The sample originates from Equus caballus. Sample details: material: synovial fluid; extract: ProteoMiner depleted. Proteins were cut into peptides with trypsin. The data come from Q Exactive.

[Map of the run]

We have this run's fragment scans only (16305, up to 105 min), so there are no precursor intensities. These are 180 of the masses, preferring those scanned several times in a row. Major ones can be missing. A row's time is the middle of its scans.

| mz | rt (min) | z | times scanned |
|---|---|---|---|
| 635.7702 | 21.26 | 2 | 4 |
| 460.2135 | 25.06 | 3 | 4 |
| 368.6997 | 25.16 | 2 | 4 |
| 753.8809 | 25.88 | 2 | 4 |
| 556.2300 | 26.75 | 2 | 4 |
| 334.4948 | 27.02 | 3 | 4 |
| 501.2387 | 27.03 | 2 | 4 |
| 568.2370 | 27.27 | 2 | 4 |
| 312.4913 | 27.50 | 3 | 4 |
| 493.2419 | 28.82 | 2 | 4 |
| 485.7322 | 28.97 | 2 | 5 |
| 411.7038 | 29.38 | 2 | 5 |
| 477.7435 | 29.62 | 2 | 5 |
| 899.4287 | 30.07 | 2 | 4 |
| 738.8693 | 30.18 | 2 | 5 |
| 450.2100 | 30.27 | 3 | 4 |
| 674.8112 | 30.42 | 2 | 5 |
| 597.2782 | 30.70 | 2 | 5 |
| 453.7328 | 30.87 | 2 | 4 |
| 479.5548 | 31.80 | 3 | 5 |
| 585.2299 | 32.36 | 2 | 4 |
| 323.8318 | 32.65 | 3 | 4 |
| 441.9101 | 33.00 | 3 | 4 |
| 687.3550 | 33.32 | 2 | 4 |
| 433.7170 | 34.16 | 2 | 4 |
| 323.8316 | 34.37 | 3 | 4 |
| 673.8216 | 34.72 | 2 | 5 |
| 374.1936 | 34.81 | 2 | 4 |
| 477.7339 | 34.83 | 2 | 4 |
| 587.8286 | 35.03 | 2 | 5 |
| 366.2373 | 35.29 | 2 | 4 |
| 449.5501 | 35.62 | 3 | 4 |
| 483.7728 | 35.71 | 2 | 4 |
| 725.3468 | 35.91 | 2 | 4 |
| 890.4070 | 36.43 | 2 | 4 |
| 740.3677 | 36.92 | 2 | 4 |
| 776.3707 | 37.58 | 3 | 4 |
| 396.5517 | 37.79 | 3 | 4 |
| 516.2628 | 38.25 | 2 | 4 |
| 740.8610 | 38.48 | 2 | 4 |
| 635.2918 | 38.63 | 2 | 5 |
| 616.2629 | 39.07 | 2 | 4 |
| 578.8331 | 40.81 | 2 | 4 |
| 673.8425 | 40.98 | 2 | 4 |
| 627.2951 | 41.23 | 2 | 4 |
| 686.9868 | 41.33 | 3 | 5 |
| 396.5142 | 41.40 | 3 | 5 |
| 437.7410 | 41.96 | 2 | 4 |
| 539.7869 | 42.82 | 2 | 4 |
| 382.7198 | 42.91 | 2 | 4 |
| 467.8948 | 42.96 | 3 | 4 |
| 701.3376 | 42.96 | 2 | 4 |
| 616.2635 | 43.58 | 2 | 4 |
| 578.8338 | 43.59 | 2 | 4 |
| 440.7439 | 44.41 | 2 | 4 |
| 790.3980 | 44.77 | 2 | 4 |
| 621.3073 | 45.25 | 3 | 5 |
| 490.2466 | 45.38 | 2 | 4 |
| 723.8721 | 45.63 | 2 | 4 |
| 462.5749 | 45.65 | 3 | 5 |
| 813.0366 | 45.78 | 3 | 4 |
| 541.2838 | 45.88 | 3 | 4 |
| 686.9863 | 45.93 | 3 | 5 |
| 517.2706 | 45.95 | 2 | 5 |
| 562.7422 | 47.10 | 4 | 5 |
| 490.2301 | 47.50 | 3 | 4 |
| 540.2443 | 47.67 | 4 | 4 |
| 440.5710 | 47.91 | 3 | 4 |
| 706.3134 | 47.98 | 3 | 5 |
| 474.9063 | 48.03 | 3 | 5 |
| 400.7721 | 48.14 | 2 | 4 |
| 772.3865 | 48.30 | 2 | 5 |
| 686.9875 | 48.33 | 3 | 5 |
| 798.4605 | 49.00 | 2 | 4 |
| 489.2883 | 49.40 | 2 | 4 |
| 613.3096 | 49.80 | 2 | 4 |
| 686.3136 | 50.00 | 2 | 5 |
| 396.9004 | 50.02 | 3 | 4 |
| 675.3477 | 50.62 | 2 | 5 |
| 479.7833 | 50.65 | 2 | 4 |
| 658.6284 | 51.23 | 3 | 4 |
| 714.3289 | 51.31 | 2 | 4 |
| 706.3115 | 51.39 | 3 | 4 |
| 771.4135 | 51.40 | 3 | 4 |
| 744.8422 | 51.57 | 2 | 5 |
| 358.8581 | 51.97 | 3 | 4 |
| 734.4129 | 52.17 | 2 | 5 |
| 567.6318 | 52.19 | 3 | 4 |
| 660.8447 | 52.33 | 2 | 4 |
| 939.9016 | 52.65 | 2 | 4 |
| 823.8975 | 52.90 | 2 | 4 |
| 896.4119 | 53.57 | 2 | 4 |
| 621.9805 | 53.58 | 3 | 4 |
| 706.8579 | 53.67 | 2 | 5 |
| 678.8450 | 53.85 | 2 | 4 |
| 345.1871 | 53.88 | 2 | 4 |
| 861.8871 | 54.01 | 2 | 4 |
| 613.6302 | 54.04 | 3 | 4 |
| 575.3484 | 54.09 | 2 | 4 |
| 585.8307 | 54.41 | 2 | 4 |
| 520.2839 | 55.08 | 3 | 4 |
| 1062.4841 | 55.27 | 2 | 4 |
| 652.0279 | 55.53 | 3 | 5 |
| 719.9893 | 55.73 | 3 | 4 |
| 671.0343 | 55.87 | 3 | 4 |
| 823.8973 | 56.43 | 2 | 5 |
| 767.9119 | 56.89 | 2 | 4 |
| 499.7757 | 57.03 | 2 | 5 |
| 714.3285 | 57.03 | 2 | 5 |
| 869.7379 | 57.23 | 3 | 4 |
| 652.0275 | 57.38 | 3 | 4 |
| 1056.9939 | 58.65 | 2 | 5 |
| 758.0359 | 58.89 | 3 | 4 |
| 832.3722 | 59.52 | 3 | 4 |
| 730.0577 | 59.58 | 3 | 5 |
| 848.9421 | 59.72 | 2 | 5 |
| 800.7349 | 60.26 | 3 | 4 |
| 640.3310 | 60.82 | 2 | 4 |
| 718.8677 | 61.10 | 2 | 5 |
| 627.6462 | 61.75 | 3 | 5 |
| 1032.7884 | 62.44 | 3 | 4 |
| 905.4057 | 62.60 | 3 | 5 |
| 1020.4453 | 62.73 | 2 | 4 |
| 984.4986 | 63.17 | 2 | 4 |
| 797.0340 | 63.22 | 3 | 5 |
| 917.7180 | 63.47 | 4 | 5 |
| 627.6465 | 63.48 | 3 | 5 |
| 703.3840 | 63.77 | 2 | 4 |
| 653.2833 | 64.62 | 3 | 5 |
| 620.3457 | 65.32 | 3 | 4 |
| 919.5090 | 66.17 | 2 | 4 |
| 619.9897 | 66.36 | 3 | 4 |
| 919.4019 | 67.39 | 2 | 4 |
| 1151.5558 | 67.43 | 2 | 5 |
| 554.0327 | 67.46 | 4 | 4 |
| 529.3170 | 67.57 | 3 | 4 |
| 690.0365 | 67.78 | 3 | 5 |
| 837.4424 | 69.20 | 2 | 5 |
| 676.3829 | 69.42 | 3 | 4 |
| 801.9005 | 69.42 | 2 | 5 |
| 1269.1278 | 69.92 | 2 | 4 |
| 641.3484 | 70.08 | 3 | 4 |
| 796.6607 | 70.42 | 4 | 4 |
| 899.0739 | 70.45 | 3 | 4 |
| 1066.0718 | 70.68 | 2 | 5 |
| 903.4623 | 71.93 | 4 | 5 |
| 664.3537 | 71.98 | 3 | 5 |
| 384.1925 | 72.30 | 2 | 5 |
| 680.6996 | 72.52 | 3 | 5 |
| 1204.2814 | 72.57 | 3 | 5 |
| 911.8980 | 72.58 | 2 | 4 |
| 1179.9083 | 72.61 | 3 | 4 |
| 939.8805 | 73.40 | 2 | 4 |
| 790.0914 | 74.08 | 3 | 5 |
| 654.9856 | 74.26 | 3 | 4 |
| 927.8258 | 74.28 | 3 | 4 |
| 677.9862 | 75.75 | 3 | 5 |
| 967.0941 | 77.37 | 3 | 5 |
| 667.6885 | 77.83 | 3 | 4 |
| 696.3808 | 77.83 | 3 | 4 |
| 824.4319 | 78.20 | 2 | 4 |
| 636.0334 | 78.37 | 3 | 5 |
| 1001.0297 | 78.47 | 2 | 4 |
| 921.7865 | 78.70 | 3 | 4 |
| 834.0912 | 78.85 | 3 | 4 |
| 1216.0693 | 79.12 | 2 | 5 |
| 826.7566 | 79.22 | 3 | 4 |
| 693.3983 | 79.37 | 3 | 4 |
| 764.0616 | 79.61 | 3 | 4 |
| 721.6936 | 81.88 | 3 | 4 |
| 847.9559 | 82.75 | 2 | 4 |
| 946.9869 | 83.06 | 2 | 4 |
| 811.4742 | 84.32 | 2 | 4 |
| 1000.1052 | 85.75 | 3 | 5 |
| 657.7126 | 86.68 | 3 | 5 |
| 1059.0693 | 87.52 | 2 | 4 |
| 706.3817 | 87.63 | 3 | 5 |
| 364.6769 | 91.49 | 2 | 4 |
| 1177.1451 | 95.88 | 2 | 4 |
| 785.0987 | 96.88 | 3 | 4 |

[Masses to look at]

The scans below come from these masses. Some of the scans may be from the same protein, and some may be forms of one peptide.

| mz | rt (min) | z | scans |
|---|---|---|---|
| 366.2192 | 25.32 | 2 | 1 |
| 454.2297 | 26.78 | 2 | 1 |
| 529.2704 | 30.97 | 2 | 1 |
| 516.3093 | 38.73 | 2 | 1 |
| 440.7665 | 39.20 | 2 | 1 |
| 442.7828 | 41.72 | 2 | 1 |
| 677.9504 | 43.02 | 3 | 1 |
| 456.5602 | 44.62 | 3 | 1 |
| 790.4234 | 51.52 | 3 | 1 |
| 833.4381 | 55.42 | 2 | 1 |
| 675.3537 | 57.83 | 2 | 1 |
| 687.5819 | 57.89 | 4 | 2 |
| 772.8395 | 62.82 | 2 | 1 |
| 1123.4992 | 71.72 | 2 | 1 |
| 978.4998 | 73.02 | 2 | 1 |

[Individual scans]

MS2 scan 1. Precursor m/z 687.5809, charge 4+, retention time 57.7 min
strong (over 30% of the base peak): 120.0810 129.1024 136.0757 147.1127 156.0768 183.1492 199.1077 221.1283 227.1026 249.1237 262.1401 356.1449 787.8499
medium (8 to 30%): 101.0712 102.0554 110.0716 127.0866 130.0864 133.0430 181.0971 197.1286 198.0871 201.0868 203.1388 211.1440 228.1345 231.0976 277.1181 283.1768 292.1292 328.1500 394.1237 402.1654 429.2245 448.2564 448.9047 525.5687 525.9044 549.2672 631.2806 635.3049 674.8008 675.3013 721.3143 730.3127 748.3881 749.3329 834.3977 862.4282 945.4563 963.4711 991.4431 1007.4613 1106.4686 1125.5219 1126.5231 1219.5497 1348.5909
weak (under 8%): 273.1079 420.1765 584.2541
Likeliest peptide: KLDDYLNTPLPEEIDANTRGDDDK
Conf.: 90%
Also possible: none
From: Chloride intracellular channel protein (CLIC5, A0A3Q2H2M2)
Interpreted peaks: 147.1127 [y1], 262.1401 [y2], 991.4431 [y9], 1106.4686 [y10], 1219.5497 [y11], 1348.5909 [y12], 674.8008 [y12(2+)], 787.8499 [y14(2+)], 525.5687 [y14(3+)], 635.3049 [b5], 748.3881 [b6], 862.4282 [b7], 963.4711 [b8], 129.1024 [y1-H2O], 130.0864 [y1-NH3], 730.3127 [y13-H2O(2+)], 945.4563 [b8-H2O], 356.1449 [int. PEE], 394.1237 [int. DDY], 584.2541 [int. PEEID], 102.0554 [imm(E)], 136.0757 [imm(Y)], 525.9044 [y14(3+)+i], 675.3013 [y12(2+)+i]

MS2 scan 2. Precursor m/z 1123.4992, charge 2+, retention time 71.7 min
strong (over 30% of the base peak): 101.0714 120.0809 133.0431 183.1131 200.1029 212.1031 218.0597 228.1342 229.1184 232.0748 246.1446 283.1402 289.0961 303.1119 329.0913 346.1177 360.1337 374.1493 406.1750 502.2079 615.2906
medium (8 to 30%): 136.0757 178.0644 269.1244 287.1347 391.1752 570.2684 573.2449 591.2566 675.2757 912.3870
Likeliest peptide: AAC(cam)AQLSDFLQEYGTQGC(cam)QV
Conf.: 90%
Also possible: none
From: C4a anaphylatoxin (LOC100059239, A0A9L0R7H5)
Interpreted peaks: 246.1446 [y2], 406.1750 [y3], 591.2566 [y5], 912.3870 [y8], 303.1119 [b3], 374.1493 [b4], 502.2079 [b5], 615.2906 [b6], 228.1342 [y2-H2O], 229.1184 [y2-NH3], 675.2757 [y6-NH3], 269.1244 [int. GTQ-H2O], 287.1347 [int. GTQ], 346.1177 [int. QGC(cam)], 360.1337 [int. C(cam)AQ], 101.0714 [imm(Q)], 120.0809 [imm(F)], 133.0431 [imm(C(cam))], 136.0757 [imm(Y)]

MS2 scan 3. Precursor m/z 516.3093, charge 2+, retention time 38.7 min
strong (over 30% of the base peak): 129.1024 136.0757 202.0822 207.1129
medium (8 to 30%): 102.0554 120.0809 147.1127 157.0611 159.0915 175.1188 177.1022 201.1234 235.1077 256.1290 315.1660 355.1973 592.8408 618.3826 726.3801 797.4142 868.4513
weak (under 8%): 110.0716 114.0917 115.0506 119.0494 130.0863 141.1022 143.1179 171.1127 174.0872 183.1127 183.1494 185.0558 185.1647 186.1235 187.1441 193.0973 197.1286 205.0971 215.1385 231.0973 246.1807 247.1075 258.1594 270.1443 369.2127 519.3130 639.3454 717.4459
Likeliest peptide: SNLVVTATVK
Conf.: 99%
Also possible: none
From: Procollagen C-endopeptidase enhancer (PCOLCE, F6WZ69)
Interpreted peaks: 147.1127 [y1], 246.1807 [y2], 519.3130 [y5], 618.3826 [y6], 717.4459 [y7], 202.0822 [b2], 315.1660 [b3], 129.1024 [y1-H2O], 130.0863 [y1-NH3], 185.0558 [b2-NH3], 174.0872 [a2]

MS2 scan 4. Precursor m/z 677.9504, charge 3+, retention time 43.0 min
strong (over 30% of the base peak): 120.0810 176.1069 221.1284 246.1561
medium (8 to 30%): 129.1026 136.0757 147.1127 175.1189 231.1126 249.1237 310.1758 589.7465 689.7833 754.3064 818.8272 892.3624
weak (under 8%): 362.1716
Likeliest peptide: FTFEEAEEEC(cam)ENRDAR
Conf.: 90%
Also possible: none
From: Versican core protein (VCAN, A0A5F5PVK6)
Interpreted peaks: 175.1189 [y1], 246.1561 [y2], 589.7465 [y9(2+)], 689.7833 [y11(2+)], 754.3064 [y12(2+)], 818.8272 [y13(2+)], 892.3624 [y14(2+)], 249.1237 [b2], 231.1126 [b2-H2O], 221.1284 [a2], 120.0810 [imm(F)]

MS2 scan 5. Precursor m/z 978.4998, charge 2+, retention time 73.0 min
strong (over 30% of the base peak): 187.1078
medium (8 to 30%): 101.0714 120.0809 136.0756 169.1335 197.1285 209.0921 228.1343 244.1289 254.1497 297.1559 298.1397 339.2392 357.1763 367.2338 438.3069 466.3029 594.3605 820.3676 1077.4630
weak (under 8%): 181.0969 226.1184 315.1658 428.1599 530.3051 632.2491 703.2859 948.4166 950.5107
Likeliest peptide: EC(cam)VGFGAVQEVPVGLVQPA
Conf.: 90%
Also possible: none
From: C4a anaphylatoxin (LOC100059239, A0A9L0R7H5)
Interpreted peaks: 187.1078 [y2], 315.1658 [y3], 820.3676 [b8], 948.4166 [b9], 1077.4630 [b10], 297.1559 [y3-H2O], 298.1397 [y3-NH3], 428.1599 [b4-H2O], 632.2491 [b6-H2O], 703.2859 [b7-H2O], 169.1335 [int. VP-CO], 197.1285 [int. VP], 226.1184 [int. QP], 228.1343 [int. VQ], 254.1497 [int. PVG], 357.1763 [int. VQE], 367.2338 [int. PVGL], 466.3029 [int. PVGLV], 594.3605 [int. PVGLVQ], 101.0714 [imm(Q)], 120.0809 [imm(F)]

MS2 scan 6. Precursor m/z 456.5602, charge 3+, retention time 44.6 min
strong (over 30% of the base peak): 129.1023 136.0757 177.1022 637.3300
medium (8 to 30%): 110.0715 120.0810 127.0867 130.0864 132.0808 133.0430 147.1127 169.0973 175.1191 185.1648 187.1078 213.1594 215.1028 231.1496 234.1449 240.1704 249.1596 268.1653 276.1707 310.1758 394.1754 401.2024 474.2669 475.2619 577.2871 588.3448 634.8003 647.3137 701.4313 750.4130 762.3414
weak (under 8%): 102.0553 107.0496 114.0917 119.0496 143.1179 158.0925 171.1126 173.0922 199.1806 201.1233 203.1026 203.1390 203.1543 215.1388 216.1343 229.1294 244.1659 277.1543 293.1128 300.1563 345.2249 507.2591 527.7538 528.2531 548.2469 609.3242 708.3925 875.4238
Likeliest peptide: VDVFREDLC(cam)SK
Conf.: 99%
Also possible: none
From: Proteasome activator complex subunit 1 (PSME1, A0A9L0SQJ4)
Interpreted peaks: 147.1127 [y1], 234.1449 [y2], 394.1754 [y3], 507.2591 [y4], 527.7538 [y8(2+)], 577.2871 [y9(2+)], 634.8003 [y10(2+)], 215.1028 [b2], 129.1023 [y1-H2O], 130.0864 [y1-NH3], 216.1343 [y2-H2O], 187.1078 [a2], 548.2469 [int. FRED], 102.0553 [imm(E)], 120.0810 [imm(F)], 133.0430 [imm(C(cam))], 528.2531 [y8(2+)+i]

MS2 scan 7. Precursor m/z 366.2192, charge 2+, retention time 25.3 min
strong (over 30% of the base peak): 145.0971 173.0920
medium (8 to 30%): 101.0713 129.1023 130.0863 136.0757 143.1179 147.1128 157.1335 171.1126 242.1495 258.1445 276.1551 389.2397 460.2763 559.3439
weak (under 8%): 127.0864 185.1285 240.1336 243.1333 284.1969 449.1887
Likeliest peptide: TAVAIEK
Conf.: 99%
Also possible: none
From: Niban apoptosis regulator 1 (NIBAN1, A0A9L0THA7)
Interpreted peaks: 147.1128 [y1], 276.1551 [y2], 389.2397 [y3], 460.2763 [y4], 559.3439 [y5], 173.0920 [b2], 129.1023 [y1-H2O], 130.0863 [y1-NH3], 258.1445 [y2-H2O], 145.0971 [a2], 143.1179 [int. AV-CO], 157.1335 [int. AI-CO], 171.1126 [int. AV], 185.1285 [int. AI], 242.1495 [int. AVA], 243.1333 [int. IE], 284.1969 [int. VAI]

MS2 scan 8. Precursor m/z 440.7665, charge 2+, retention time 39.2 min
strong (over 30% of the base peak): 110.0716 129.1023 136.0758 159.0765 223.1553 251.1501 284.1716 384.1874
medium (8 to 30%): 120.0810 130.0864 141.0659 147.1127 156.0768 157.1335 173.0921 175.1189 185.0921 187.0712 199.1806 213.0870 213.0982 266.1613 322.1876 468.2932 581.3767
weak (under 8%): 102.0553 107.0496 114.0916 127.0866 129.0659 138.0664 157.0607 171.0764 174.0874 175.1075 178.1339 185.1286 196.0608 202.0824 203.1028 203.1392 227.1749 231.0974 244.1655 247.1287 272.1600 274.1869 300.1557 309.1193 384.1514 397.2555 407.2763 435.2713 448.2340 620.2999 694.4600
Likeliest peptide: DAILAIHK
Conf.: 99%
Also possible: none
From: F-actin cross-linking protein (ACTN4, A0A3Q2GVL2)
Interpreted peaks: 147.1127 [y1], 284.1716 [y2], 397.2555 [y3], 468.2932 [y4], 581.3767 [y5], 694.4600 [y6], 187.0712 [b2], 300.1557 [b3], 129.1023 [y1-H2O], 130.0864 [y1-NH3], 266.1613 [y2-H2O], 159.0765 [a2], 272.1600 [a3], 322.1876 [int. AIH], 435.2713 [int. LAIH], 110.0716 [imm(H)]

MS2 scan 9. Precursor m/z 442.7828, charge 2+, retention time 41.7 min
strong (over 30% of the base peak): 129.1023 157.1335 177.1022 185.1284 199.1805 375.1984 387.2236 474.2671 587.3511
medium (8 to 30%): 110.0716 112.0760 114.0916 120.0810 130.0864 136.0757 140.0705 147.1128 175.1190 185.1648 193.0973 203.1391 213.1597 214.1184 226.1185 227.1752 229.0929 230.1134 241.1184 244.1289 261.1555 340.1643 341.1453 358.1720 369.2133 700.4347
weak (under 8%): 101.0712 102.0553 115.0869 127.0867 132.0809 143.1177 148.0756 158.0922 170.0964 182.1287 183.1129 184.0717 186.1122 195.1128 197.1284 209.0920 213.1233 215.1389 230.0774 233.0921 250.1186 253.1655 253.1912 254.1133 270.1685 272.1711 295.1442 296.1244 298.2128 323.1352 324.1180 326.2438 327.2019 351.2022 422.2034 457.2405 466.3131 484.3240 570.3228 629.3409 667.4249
Likeliest peptide: ALILVNNK
Conf.: 99%
Also possible: none
From: Decorin (DCN, O46542)
Interpreted peaks: 147.1128 [y1], 261.1555 [y2], 375.1984 [y3], 474.2671 [y4], 587.3511 [y5], 700.4347 [y6], 185.1284 [b2], 298.2128 [b3], 129.1023 [y1-H2O], 130.0864 [y1-NH3], 244.1289 [y2-NH3], 358.1720 [y3-NH3], 457.2405 [y4-NH3], 570.3228 [y5-NH3], 157.1335 [a2], 326.2438 [int. ILV], 327.2019 [int. LVN]

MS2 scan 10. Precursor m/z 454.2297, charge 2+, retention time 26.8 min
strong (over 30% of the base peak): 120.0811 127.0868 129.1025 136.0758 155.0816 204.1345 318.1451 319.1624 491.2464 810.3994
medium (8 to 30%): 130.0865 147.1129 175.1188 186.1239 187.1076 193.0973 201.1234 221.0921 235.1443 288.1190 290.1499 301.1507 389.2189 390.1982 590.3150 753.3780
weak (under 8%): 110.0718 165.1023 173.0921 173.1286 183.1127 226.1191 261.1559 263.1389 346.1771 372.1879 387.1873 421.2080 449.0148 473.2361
Likeliest peptide: PGYVTADGK
Conf.: 99%
Also possible: none
From: Complement factor H (CFH, F7E3H8)
Interpreted peaks: 147.1129 [y1], 204.1345 [y2], 319.1624 [y3], 390.1982 [y4], 491.2464 [y5], 590.3150 [y6], 753.3780 [y7], 810.3994 [y8], 155.0816 [b2], 318.1451 [b3], 129.1025 [y1-H2O], 130.0865 [y1-NH3], 186.1239 [y2-H2O], 187.1076 [y2-NH3], 301.1507 [y3-H2O], 372.1879 [y4-H2O], 473.2361 [y5-H2O], 127.0868 [a2], 290.1499 [a3], 173.0921 [int. TA], 173.1286 [int. VT-CO], 183.1127 [int. VT-H2O], 193.0973 [int. GY-CO], 201.1234 [int. VT], 221.0921 [int. GY], 235.1443 [int. YV-CO], 263.1389 [int. YV], 288.1190 [int. TAD], 387.1873 [int. VTAD], 421.2080 [int. GYVT], 136.0758 [imm(Y)]

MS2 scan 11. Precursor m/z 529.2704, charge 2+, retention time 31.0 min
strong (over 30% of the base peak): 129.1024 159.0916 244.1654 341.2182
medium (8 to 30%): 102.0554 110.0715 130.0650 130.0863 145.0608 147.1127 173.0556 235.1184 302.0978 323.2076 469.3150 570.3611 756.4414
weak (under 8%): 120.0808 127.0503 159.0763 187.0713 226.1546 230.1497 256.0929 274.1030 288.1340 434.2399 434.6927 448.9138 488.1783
Likeliest peptide: N(deam)GEWTKPPK
Conf.: 98%
Also possible: none
From: Complement factor H (CFH, F7E3H8)
Interpreted peaks: 147.1127 [y1], 244.1654 [y2], 341.2182 [y3], 469.3150 [y4], 570.3611 [y5], 756.4414 [y6], 173.0556 [b2], 302.0978 [b3], 488.1783 [b4], 129.1024 [y1-H2O], 130.0863 [y1-NH3], 226.1546 [y2-H2O], 323.2076 [y3-H2O], 434.2399 [y7-H2O(2+)], 145.0608 [a2], 274.1030 [a3], 159.0763 [int. GE-CO], 187.0713 [int. GE], 230.1497 [int. TK], 288.1340 [int. WT], 102.0554 [imm(E)], 159.0916 [imm(W)]

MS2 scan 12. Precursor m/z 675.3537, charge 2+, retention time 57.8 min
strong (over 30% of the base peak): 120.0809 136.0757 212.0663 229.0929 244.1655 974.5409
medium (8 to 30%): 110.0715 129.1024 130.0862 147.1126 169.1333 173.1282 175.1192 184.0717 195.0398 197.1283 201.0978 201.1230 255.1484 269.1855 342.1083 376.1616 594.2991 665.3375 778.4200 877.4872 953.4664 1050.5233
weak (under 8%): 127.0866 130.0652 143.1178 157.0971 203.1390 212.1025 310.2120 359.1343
Likeliest peptide: NNFPVLAANSFR
Conf.: 99%
Also possible: none
From: Chondroadherin (CHAD, A0A9L0TS53)
Interpreted peaks: 175.1192 [y1], 594.2991 [y5], 665.3375 [y6], 778.4200 [y7], 877.4872 [y8], 974.5409 [y9], 229.0929 [b2], 376.1616 [b3], 212.0663 [b2-NH3], 359.1343 [b3-NH3], 201.0978 [a2], 169.1333 [int. PV-CO], 197.1283 [int. PV], 310.2120 [int. PVL], 120.0809 [imm(F)]

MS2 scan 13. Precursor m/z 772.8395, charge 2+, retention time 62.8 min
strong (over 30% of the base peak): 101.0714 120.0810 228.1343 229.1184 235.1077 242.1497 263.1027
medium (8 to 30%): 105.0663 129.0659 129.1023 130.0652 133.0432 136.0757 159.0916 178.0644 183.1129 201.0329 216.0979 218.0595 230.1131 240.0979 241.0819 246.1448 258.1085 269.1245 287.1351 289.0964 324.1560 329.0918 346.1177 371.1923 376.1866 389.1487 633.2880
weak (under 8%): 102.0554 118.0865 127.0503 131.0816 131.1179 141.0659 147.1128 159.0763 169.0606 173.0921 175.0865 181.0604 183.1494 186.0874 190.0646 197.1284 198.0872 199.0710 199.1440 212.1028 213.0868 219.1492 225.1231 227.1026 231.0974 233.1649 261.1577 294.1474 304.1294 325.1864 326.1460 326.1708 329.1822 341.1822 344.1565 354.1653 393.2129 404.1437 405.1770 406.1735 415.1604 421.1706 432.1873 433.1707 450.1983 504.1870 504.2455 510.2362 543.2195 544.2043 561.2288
Likeliest peptide: DFLQEYGTQGC(cam)QV
Conf.: 99%
Also possible: none
From: C4a anaphylatoxin (LOC100059239, A0A9L0R7H5)
Interpreted peaks: 118.0865 [y1], 246.1448 [y2], 406.1735 [y3], 263.1027 [b2], 376.1866 [b3], 504.2455 [b4], 633.2880 [b5], 228.1343 [y2-H2O], 229.1184 [y2-NH3], 389.1487 [y3-NH3], 235.1077 [a2], 269.1245 [int. GTQ-H2O], 287.1351 [int. GTQ], 344.1565 [int. GTQG], 346.1177 [int. QGC(cam)], 371.1923 [int. LQE], 421.1706 [int. QEY], 450.1983 [int. YGTQ], 101.0714 [imm(Q)], 102.0554 [imm(E)], 120.0810 [imm(F)], 133.0432 [imm(C(cam))], 136.0757 [imm(Y)]

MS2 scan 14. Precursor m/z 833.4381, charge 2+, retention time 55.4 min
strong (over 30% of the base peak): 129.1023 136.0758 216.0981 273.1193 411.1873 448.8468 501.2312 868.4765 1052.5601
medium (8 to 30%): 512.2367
Likeliest peptide: (cam)-TGGLDLPSPPTDTPLK
Conf.: 35%
Also possible: something unlisted (confidence 65%)
From: Procollagen C-endopeptidase enhancer (PCOLCE, F6WZ69), if the peptide is right
Interpreted peaks: 868.4765 [y8], 1052.5601 [y10], 216.0981 [b2], 273.1193 [b3], 501.2312 [b5], 129.1023 [y1-H2O], 411.1873 [int. PPTD], 512.2367 [int. PPTDT]

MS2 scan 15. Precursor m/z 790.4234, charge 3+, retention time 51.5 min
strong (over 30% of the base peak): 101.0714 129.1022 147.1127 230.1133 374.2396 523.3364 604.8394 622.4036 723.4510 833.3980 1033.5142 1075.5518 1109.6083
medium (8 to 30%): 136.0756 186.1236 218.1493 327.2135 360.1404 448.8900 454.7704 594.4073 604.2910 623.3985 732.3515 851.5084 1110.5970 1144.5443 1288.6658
Likeliest peptide: (cam)-RIPVVTQGSNVQSLTQDDGVAK
Conf.: 70%
Also possible: something unlisted (confidence 30%)
From: Complement C3 (C3, A0A9L0RG95), if the peptide is right
Interpreted peaks: 147.1127 [y1], 218.1493 [y2], 374.2396 [y4], 604.2910 [y6], 732.3515 [y7], 833.3980 [y8], 1033.5142 [y10], 327.2135 [b2], 523.3364 [b4], 622.4036 [b5], 723.4510 [b6], 851.5084 [b7], 454.7704 [b8(2+)], 1109.6083 [b10], 604.8394 [b11(2+)], 129.1022 [y1-H2O], 1144.5443 [y11-NH3], 594.4073 [a5], 230.1133 [int. TQ], 101.0714 [imm(Q)]

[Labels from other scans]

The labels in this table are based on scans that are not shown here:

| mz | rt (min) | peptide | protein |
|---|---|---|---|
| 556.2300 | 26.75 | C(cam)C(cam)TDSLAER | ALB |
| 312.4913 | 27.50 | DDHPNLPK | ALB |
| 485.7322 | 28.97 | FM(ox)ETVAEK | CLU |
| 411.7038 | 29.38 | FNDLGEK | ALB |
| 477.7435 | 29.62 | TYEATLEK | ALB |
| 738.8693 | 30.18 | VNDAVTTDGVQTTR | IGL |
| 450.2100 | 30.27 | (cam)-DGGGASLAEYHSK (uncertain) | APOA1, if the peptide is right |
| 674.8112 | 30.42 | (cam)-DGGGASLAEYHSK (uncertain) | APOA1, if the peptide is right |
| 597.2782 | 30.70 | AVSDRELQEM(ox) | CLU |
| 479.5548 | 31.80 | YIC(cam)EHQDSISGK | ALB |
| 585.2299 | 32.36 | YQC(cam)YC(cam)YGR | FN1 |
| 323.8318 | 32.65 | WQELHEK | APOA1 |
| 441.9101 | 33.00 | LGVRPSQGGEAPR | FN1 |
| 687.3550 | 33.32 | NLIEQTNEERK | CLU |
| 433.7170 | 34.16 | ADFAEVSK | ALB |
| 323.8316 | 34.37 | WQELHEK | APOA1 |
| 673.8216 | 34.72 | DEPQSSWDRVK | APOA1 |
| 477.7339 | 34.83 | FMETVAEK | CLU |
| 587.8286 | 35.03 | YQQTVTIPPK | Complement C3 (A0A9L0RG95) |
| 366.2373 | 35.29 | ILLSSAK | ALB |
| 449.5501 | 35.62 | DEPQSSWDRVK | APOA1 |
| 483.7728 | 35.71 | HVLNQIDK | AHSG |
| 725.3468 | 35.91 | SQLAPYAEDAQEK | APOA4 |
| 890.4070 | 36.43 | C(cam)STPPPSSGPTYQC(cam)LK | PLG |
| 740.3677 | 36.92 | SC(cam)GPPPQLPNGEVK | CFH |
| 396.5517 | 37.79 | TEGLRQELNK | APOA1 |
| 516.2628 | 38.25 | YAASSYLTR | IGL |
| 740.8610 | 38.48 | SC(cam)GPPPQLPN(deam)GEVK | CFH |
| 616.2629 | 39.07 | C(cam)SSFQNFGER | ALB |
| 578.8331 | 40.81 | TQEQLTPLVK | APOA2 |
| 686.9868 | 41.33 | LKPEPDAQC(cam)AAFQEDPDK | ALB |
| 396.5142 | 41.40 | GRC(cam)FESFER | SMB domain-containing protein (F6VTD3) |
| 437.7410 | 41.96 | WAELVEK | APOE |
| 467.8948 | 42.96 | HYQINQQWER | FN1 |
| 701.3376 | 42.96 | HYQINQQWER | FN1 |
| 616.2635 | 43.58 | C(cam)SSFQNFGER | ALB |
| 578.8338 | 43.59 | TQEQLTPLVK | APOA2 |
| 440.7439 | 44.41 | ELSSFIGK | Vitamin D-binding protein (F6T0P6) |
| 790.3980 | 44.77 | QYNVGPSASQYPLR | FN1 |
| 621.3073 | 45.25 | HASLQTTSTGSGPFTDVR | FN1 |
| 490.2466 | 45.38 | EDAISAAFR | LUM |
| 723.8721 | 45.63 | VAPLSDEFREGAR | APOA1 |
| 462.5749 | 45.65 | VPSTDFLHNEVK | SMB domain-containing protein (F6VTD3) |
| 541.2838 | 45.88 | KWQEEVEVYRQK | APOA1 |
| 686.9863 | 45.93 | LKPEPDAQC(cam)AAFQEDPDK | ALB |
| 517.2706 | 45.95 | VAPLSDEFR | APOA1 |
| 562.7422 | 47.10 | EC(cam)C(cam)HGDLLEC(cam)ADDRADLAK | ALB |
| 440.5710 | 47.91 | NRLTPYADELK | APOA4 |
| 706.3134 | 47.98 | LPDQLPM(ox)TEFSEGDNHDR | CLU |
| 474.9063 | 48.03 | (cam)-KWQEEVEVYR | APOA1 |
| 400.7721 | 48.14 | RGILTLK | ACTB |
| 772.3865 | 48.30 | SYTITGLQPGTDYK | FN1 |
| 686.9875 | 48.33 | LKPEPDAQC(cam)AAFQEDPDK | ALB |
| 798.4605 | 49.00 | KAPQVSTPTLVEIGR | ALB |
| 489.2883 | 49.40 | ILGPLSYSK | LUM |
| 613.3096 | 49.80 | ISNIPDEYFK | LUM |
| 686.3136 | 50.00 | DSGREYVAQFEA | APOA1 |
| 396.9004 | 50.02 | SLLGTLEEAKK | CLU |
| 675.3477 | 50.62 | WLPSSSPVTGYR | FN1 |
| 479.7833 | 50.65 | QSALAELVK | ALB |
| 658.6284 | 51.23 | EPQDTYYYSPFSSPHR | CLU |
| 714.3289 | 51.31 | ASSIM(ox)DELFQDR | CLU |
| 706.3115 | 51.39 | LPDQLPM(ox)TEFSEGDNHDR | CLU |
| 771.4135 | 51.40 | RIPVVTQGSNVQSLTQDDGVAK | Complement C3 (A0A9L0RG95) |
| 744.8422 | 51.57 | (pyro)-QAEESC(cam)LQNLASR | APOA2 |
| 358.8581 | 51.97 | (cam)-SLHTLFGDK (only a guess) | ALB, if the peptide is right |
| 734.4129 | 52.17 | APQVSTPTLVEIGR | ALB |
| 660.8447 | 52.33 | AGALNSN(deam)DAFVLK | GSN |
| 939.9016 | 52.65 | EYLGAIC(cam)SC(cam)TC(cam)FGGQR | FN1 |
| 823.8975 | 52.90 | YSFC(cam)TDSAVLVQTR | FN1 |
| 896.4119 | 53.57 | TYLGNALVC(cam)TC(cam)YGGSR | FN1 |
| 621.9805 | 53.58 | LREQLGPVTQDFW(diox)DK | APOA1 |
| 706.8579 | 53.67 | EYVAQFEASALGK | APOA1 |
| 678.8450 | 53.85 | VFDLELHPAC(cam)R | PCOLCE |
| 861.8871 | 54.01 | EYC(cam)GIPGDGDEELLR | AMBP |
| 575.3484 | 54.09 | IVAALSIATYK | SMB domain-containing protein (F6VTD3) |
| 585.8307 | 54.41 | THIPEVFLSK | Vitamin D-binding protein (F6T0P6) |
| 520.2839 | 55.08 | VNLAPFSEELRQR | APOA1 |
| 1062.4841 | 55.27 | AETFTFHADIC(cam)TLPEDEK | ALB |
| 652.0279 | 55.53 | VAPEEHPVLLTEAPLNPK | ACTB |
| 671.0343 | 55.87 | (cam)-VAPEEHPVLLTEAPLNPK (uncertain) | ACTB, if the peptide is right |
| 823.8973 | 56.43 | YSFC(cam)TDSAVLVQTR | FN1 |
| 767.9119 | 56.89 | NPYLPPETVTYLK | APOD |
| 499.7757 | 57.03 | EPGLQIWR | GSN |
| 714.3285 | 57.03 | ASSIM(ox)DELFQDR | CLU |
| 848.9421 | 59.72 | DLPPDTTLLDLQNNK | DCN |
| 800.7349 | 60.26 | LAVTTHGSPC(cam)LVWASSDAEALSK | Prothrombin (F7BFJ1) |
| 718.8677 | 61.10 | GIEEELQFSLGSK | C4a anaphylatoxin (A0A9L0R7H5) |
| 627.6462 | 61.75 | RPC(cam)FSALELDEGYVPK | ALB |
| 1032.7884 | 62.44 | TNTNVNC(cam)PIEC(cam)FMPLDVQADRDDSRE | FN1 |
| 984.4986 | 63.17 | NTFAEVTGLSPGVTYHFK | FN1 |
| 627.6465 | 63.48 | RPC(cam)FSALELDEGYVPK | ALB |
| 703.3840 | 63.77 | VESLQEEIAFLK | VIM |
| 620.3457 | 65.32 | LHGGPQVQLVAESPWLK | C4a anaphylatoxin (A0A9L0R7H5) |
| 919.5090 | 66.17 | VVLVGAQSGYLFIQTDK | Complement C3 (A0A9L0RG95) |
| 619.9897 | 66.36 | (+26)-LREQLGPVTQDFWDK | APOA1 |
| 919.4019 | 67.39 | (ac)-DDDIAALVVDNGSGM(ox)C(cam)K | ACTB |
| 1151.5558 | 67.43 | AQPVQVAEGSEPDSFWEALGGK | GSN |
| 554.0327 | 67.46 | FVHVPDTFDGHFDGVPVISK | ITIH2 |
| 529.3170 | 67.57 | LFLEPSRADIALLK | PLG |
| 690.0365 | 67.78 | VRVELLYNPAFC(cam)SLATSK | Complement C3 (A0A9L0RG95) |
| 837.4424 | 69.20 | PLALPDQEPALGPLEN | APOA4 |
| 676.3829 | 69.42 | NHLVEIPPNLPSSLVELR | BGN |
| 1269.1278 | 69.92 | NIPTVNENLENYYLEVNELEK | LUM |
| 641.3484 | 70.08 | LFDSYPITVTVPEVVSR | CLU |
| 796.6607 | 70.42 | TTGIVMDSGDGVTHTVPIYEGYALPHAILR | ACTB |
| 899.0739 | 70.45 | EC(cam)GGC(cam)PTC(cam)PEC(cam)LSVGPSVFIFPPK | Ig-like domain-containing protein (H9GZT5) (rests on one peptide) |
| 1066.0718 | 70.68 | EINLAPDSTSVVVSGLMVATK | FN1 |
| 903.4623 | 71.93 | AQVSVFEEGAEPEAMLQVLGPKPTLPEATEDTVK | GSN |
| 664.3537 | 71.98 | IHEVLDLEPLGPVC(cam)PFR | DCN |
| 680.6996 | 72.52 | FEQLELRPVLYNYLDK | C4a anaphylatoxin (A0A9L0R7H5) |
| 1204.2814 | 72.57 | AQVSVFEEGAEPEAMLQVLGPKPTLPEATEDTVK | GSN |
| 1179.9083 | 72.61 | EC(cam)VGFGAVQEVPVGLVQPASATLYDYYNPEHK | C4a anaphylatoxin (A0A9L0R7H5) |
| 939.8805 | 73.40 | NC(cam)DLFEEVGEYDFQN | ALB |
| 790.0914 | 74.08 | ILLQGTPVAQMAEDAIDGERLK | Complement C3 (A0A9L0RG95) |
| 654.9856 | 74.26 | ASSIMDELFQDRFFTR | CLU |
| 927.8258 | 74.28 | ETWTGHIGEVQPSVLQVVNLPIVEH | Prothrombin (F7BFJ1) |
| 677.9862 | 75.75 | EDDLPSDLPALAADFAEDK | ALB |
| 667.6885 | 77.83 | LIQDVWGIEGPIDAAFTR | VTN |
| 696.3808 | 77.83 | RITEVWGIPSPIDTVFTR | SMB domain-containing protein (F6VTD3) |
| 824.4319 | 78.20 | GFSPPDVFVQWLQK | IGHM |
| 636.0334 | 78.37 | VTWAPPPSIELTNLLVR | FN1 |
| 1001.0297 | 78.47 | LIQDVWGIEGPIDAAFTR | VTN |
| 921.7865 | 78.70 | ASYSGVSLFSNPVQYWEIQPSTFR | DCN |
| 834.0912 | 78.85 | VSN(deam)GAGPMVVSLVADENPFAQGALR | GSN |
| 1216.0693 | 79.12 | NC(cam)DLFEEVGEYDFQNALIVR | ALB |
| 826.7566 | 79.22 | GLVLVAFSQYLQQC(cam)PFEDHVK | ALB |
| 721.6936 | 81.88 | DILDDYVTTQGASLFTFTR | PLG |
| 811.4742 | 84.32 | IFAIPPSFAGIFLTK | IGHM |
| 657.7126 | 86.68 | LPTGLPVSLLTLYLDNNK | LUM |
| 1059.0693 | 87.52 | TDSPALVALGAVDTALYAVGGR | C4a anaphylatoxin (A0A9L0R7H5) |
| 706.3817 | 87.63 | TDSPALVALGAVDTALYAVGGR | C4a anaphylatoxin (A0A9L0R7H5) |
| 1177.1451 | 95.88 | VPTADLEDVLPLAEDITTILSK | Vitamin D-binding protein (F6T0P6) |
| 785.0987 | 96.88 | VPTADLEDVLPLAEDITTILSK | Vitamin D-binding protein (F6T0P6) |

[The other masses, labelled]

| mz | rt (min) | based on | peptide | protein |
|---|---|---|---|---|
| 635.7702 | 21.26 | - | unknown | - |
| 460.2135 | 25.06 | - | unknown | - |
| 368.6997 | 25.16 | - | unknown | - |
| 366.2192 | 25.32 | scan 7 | TAVAIEK | NIBAN1 |
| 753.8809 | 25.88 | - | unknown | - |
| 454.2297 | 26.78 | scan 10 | PGYVTADGK | CFH |
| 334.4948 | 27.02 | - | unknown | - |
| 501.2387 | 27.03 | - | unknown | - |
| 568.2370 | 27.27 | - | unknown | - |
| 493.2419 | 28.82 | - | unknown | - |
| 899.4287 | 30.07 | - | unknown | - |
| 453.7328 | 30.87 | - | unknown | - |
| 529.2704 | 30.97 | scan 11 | N(deam)GEWTKPPK | CFH |
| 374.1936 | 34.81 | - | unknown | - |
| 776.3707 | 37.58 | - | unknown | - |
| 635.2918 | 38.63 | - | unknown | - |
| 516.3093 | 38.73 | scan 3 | SNLVVTATVK | PCOLCE |
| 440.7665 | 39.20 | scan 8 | DAILAIHK | ACTN4 |
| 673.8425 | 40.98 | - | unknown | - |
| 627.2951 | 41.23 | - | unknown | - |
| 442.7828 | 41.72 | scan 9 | ALILVNNK | DCN |
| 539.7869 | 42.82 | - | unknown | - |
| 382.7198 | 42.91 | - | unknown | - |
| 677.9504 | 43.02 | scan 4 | FTFEEAEEEC(cam)ENRDAR | VCAN |
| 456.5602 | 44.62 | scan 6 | VDVFREDLC(cam)SK | PSME1 |
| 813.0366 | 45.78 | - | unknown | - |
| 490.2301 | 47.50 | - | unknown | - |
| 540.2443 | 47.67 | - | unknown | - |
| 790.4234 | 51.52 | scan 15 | (cam)-RIPVVTQGSNVQSLTQDDGVAK (uncertain) | Complement C3 (A0A9L0RG95), if the peptide is right |
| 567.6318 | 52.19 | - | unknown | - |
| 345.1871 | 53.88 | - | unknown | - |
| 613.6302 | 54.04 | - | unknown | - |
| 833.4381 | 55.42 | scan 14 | (cam)-TGGLDLPSPPTDTPLK (only a guess) | PCOLCE, if the peptide is right |
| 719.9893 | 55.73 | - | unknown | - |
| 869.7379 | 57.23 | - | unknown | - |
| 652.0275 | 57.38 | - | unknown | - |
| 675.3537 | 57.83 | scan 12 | NNFPVLAANSFR | CHAD |
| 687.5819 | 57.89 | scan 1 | KLDDYLNTPLPEEIDANTRGDDDK | CLIC5 |
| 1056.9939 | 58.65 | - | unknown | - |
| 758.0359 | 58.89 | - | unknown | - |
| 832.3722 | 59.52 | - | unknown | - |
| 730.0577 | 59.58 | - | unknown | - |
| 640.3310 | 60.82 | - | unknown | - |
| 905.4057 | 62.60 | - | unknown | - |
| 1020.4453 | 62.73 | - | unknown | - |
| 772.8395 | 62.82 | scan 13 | DFLQEYGTQGC(cam)QV | C4a anaphylatoxin (A0A9L0R7H5) |
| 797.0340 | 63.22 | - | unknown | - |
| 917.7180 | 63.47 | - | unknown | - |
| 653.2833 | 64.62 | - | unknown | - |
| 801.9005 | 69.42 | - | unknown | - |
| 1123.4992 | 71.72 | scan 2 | AAC(cam)AQLSDFLQEYGTQGC(cam)QV | C4a anaphylatoxin (A0A9L0R7H5) |
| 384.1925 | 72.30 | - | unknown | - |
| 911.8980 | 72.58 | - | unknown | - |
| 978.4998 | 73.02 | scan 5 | EC(cam)VGFGAVQEVPVGLVQPA | C4a anaphylatoxin (A0A9L0R7H5) |
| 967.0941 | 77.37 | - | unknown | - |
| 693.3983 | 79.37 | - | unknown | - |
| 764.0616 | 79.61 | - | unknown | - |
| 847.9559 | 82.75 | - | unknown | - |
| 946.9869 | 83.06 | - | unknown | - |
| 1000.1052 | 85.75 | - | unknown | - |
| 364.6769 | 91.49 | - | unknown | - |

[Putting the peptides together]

- Scans 2, 5 and 13: 3 peptides of C4a anaphylatoxin (LOC100059239, A0A9L0R7H5). These scans cover residues 1534-1552 and 1725-1744 of its 1744 residues.
- Scans 10 and 11: 2 peptides of Complement factor H (CFH, F7E3H8). These scans cover residues 487-495 and 1109-1117 of its 1192 residues.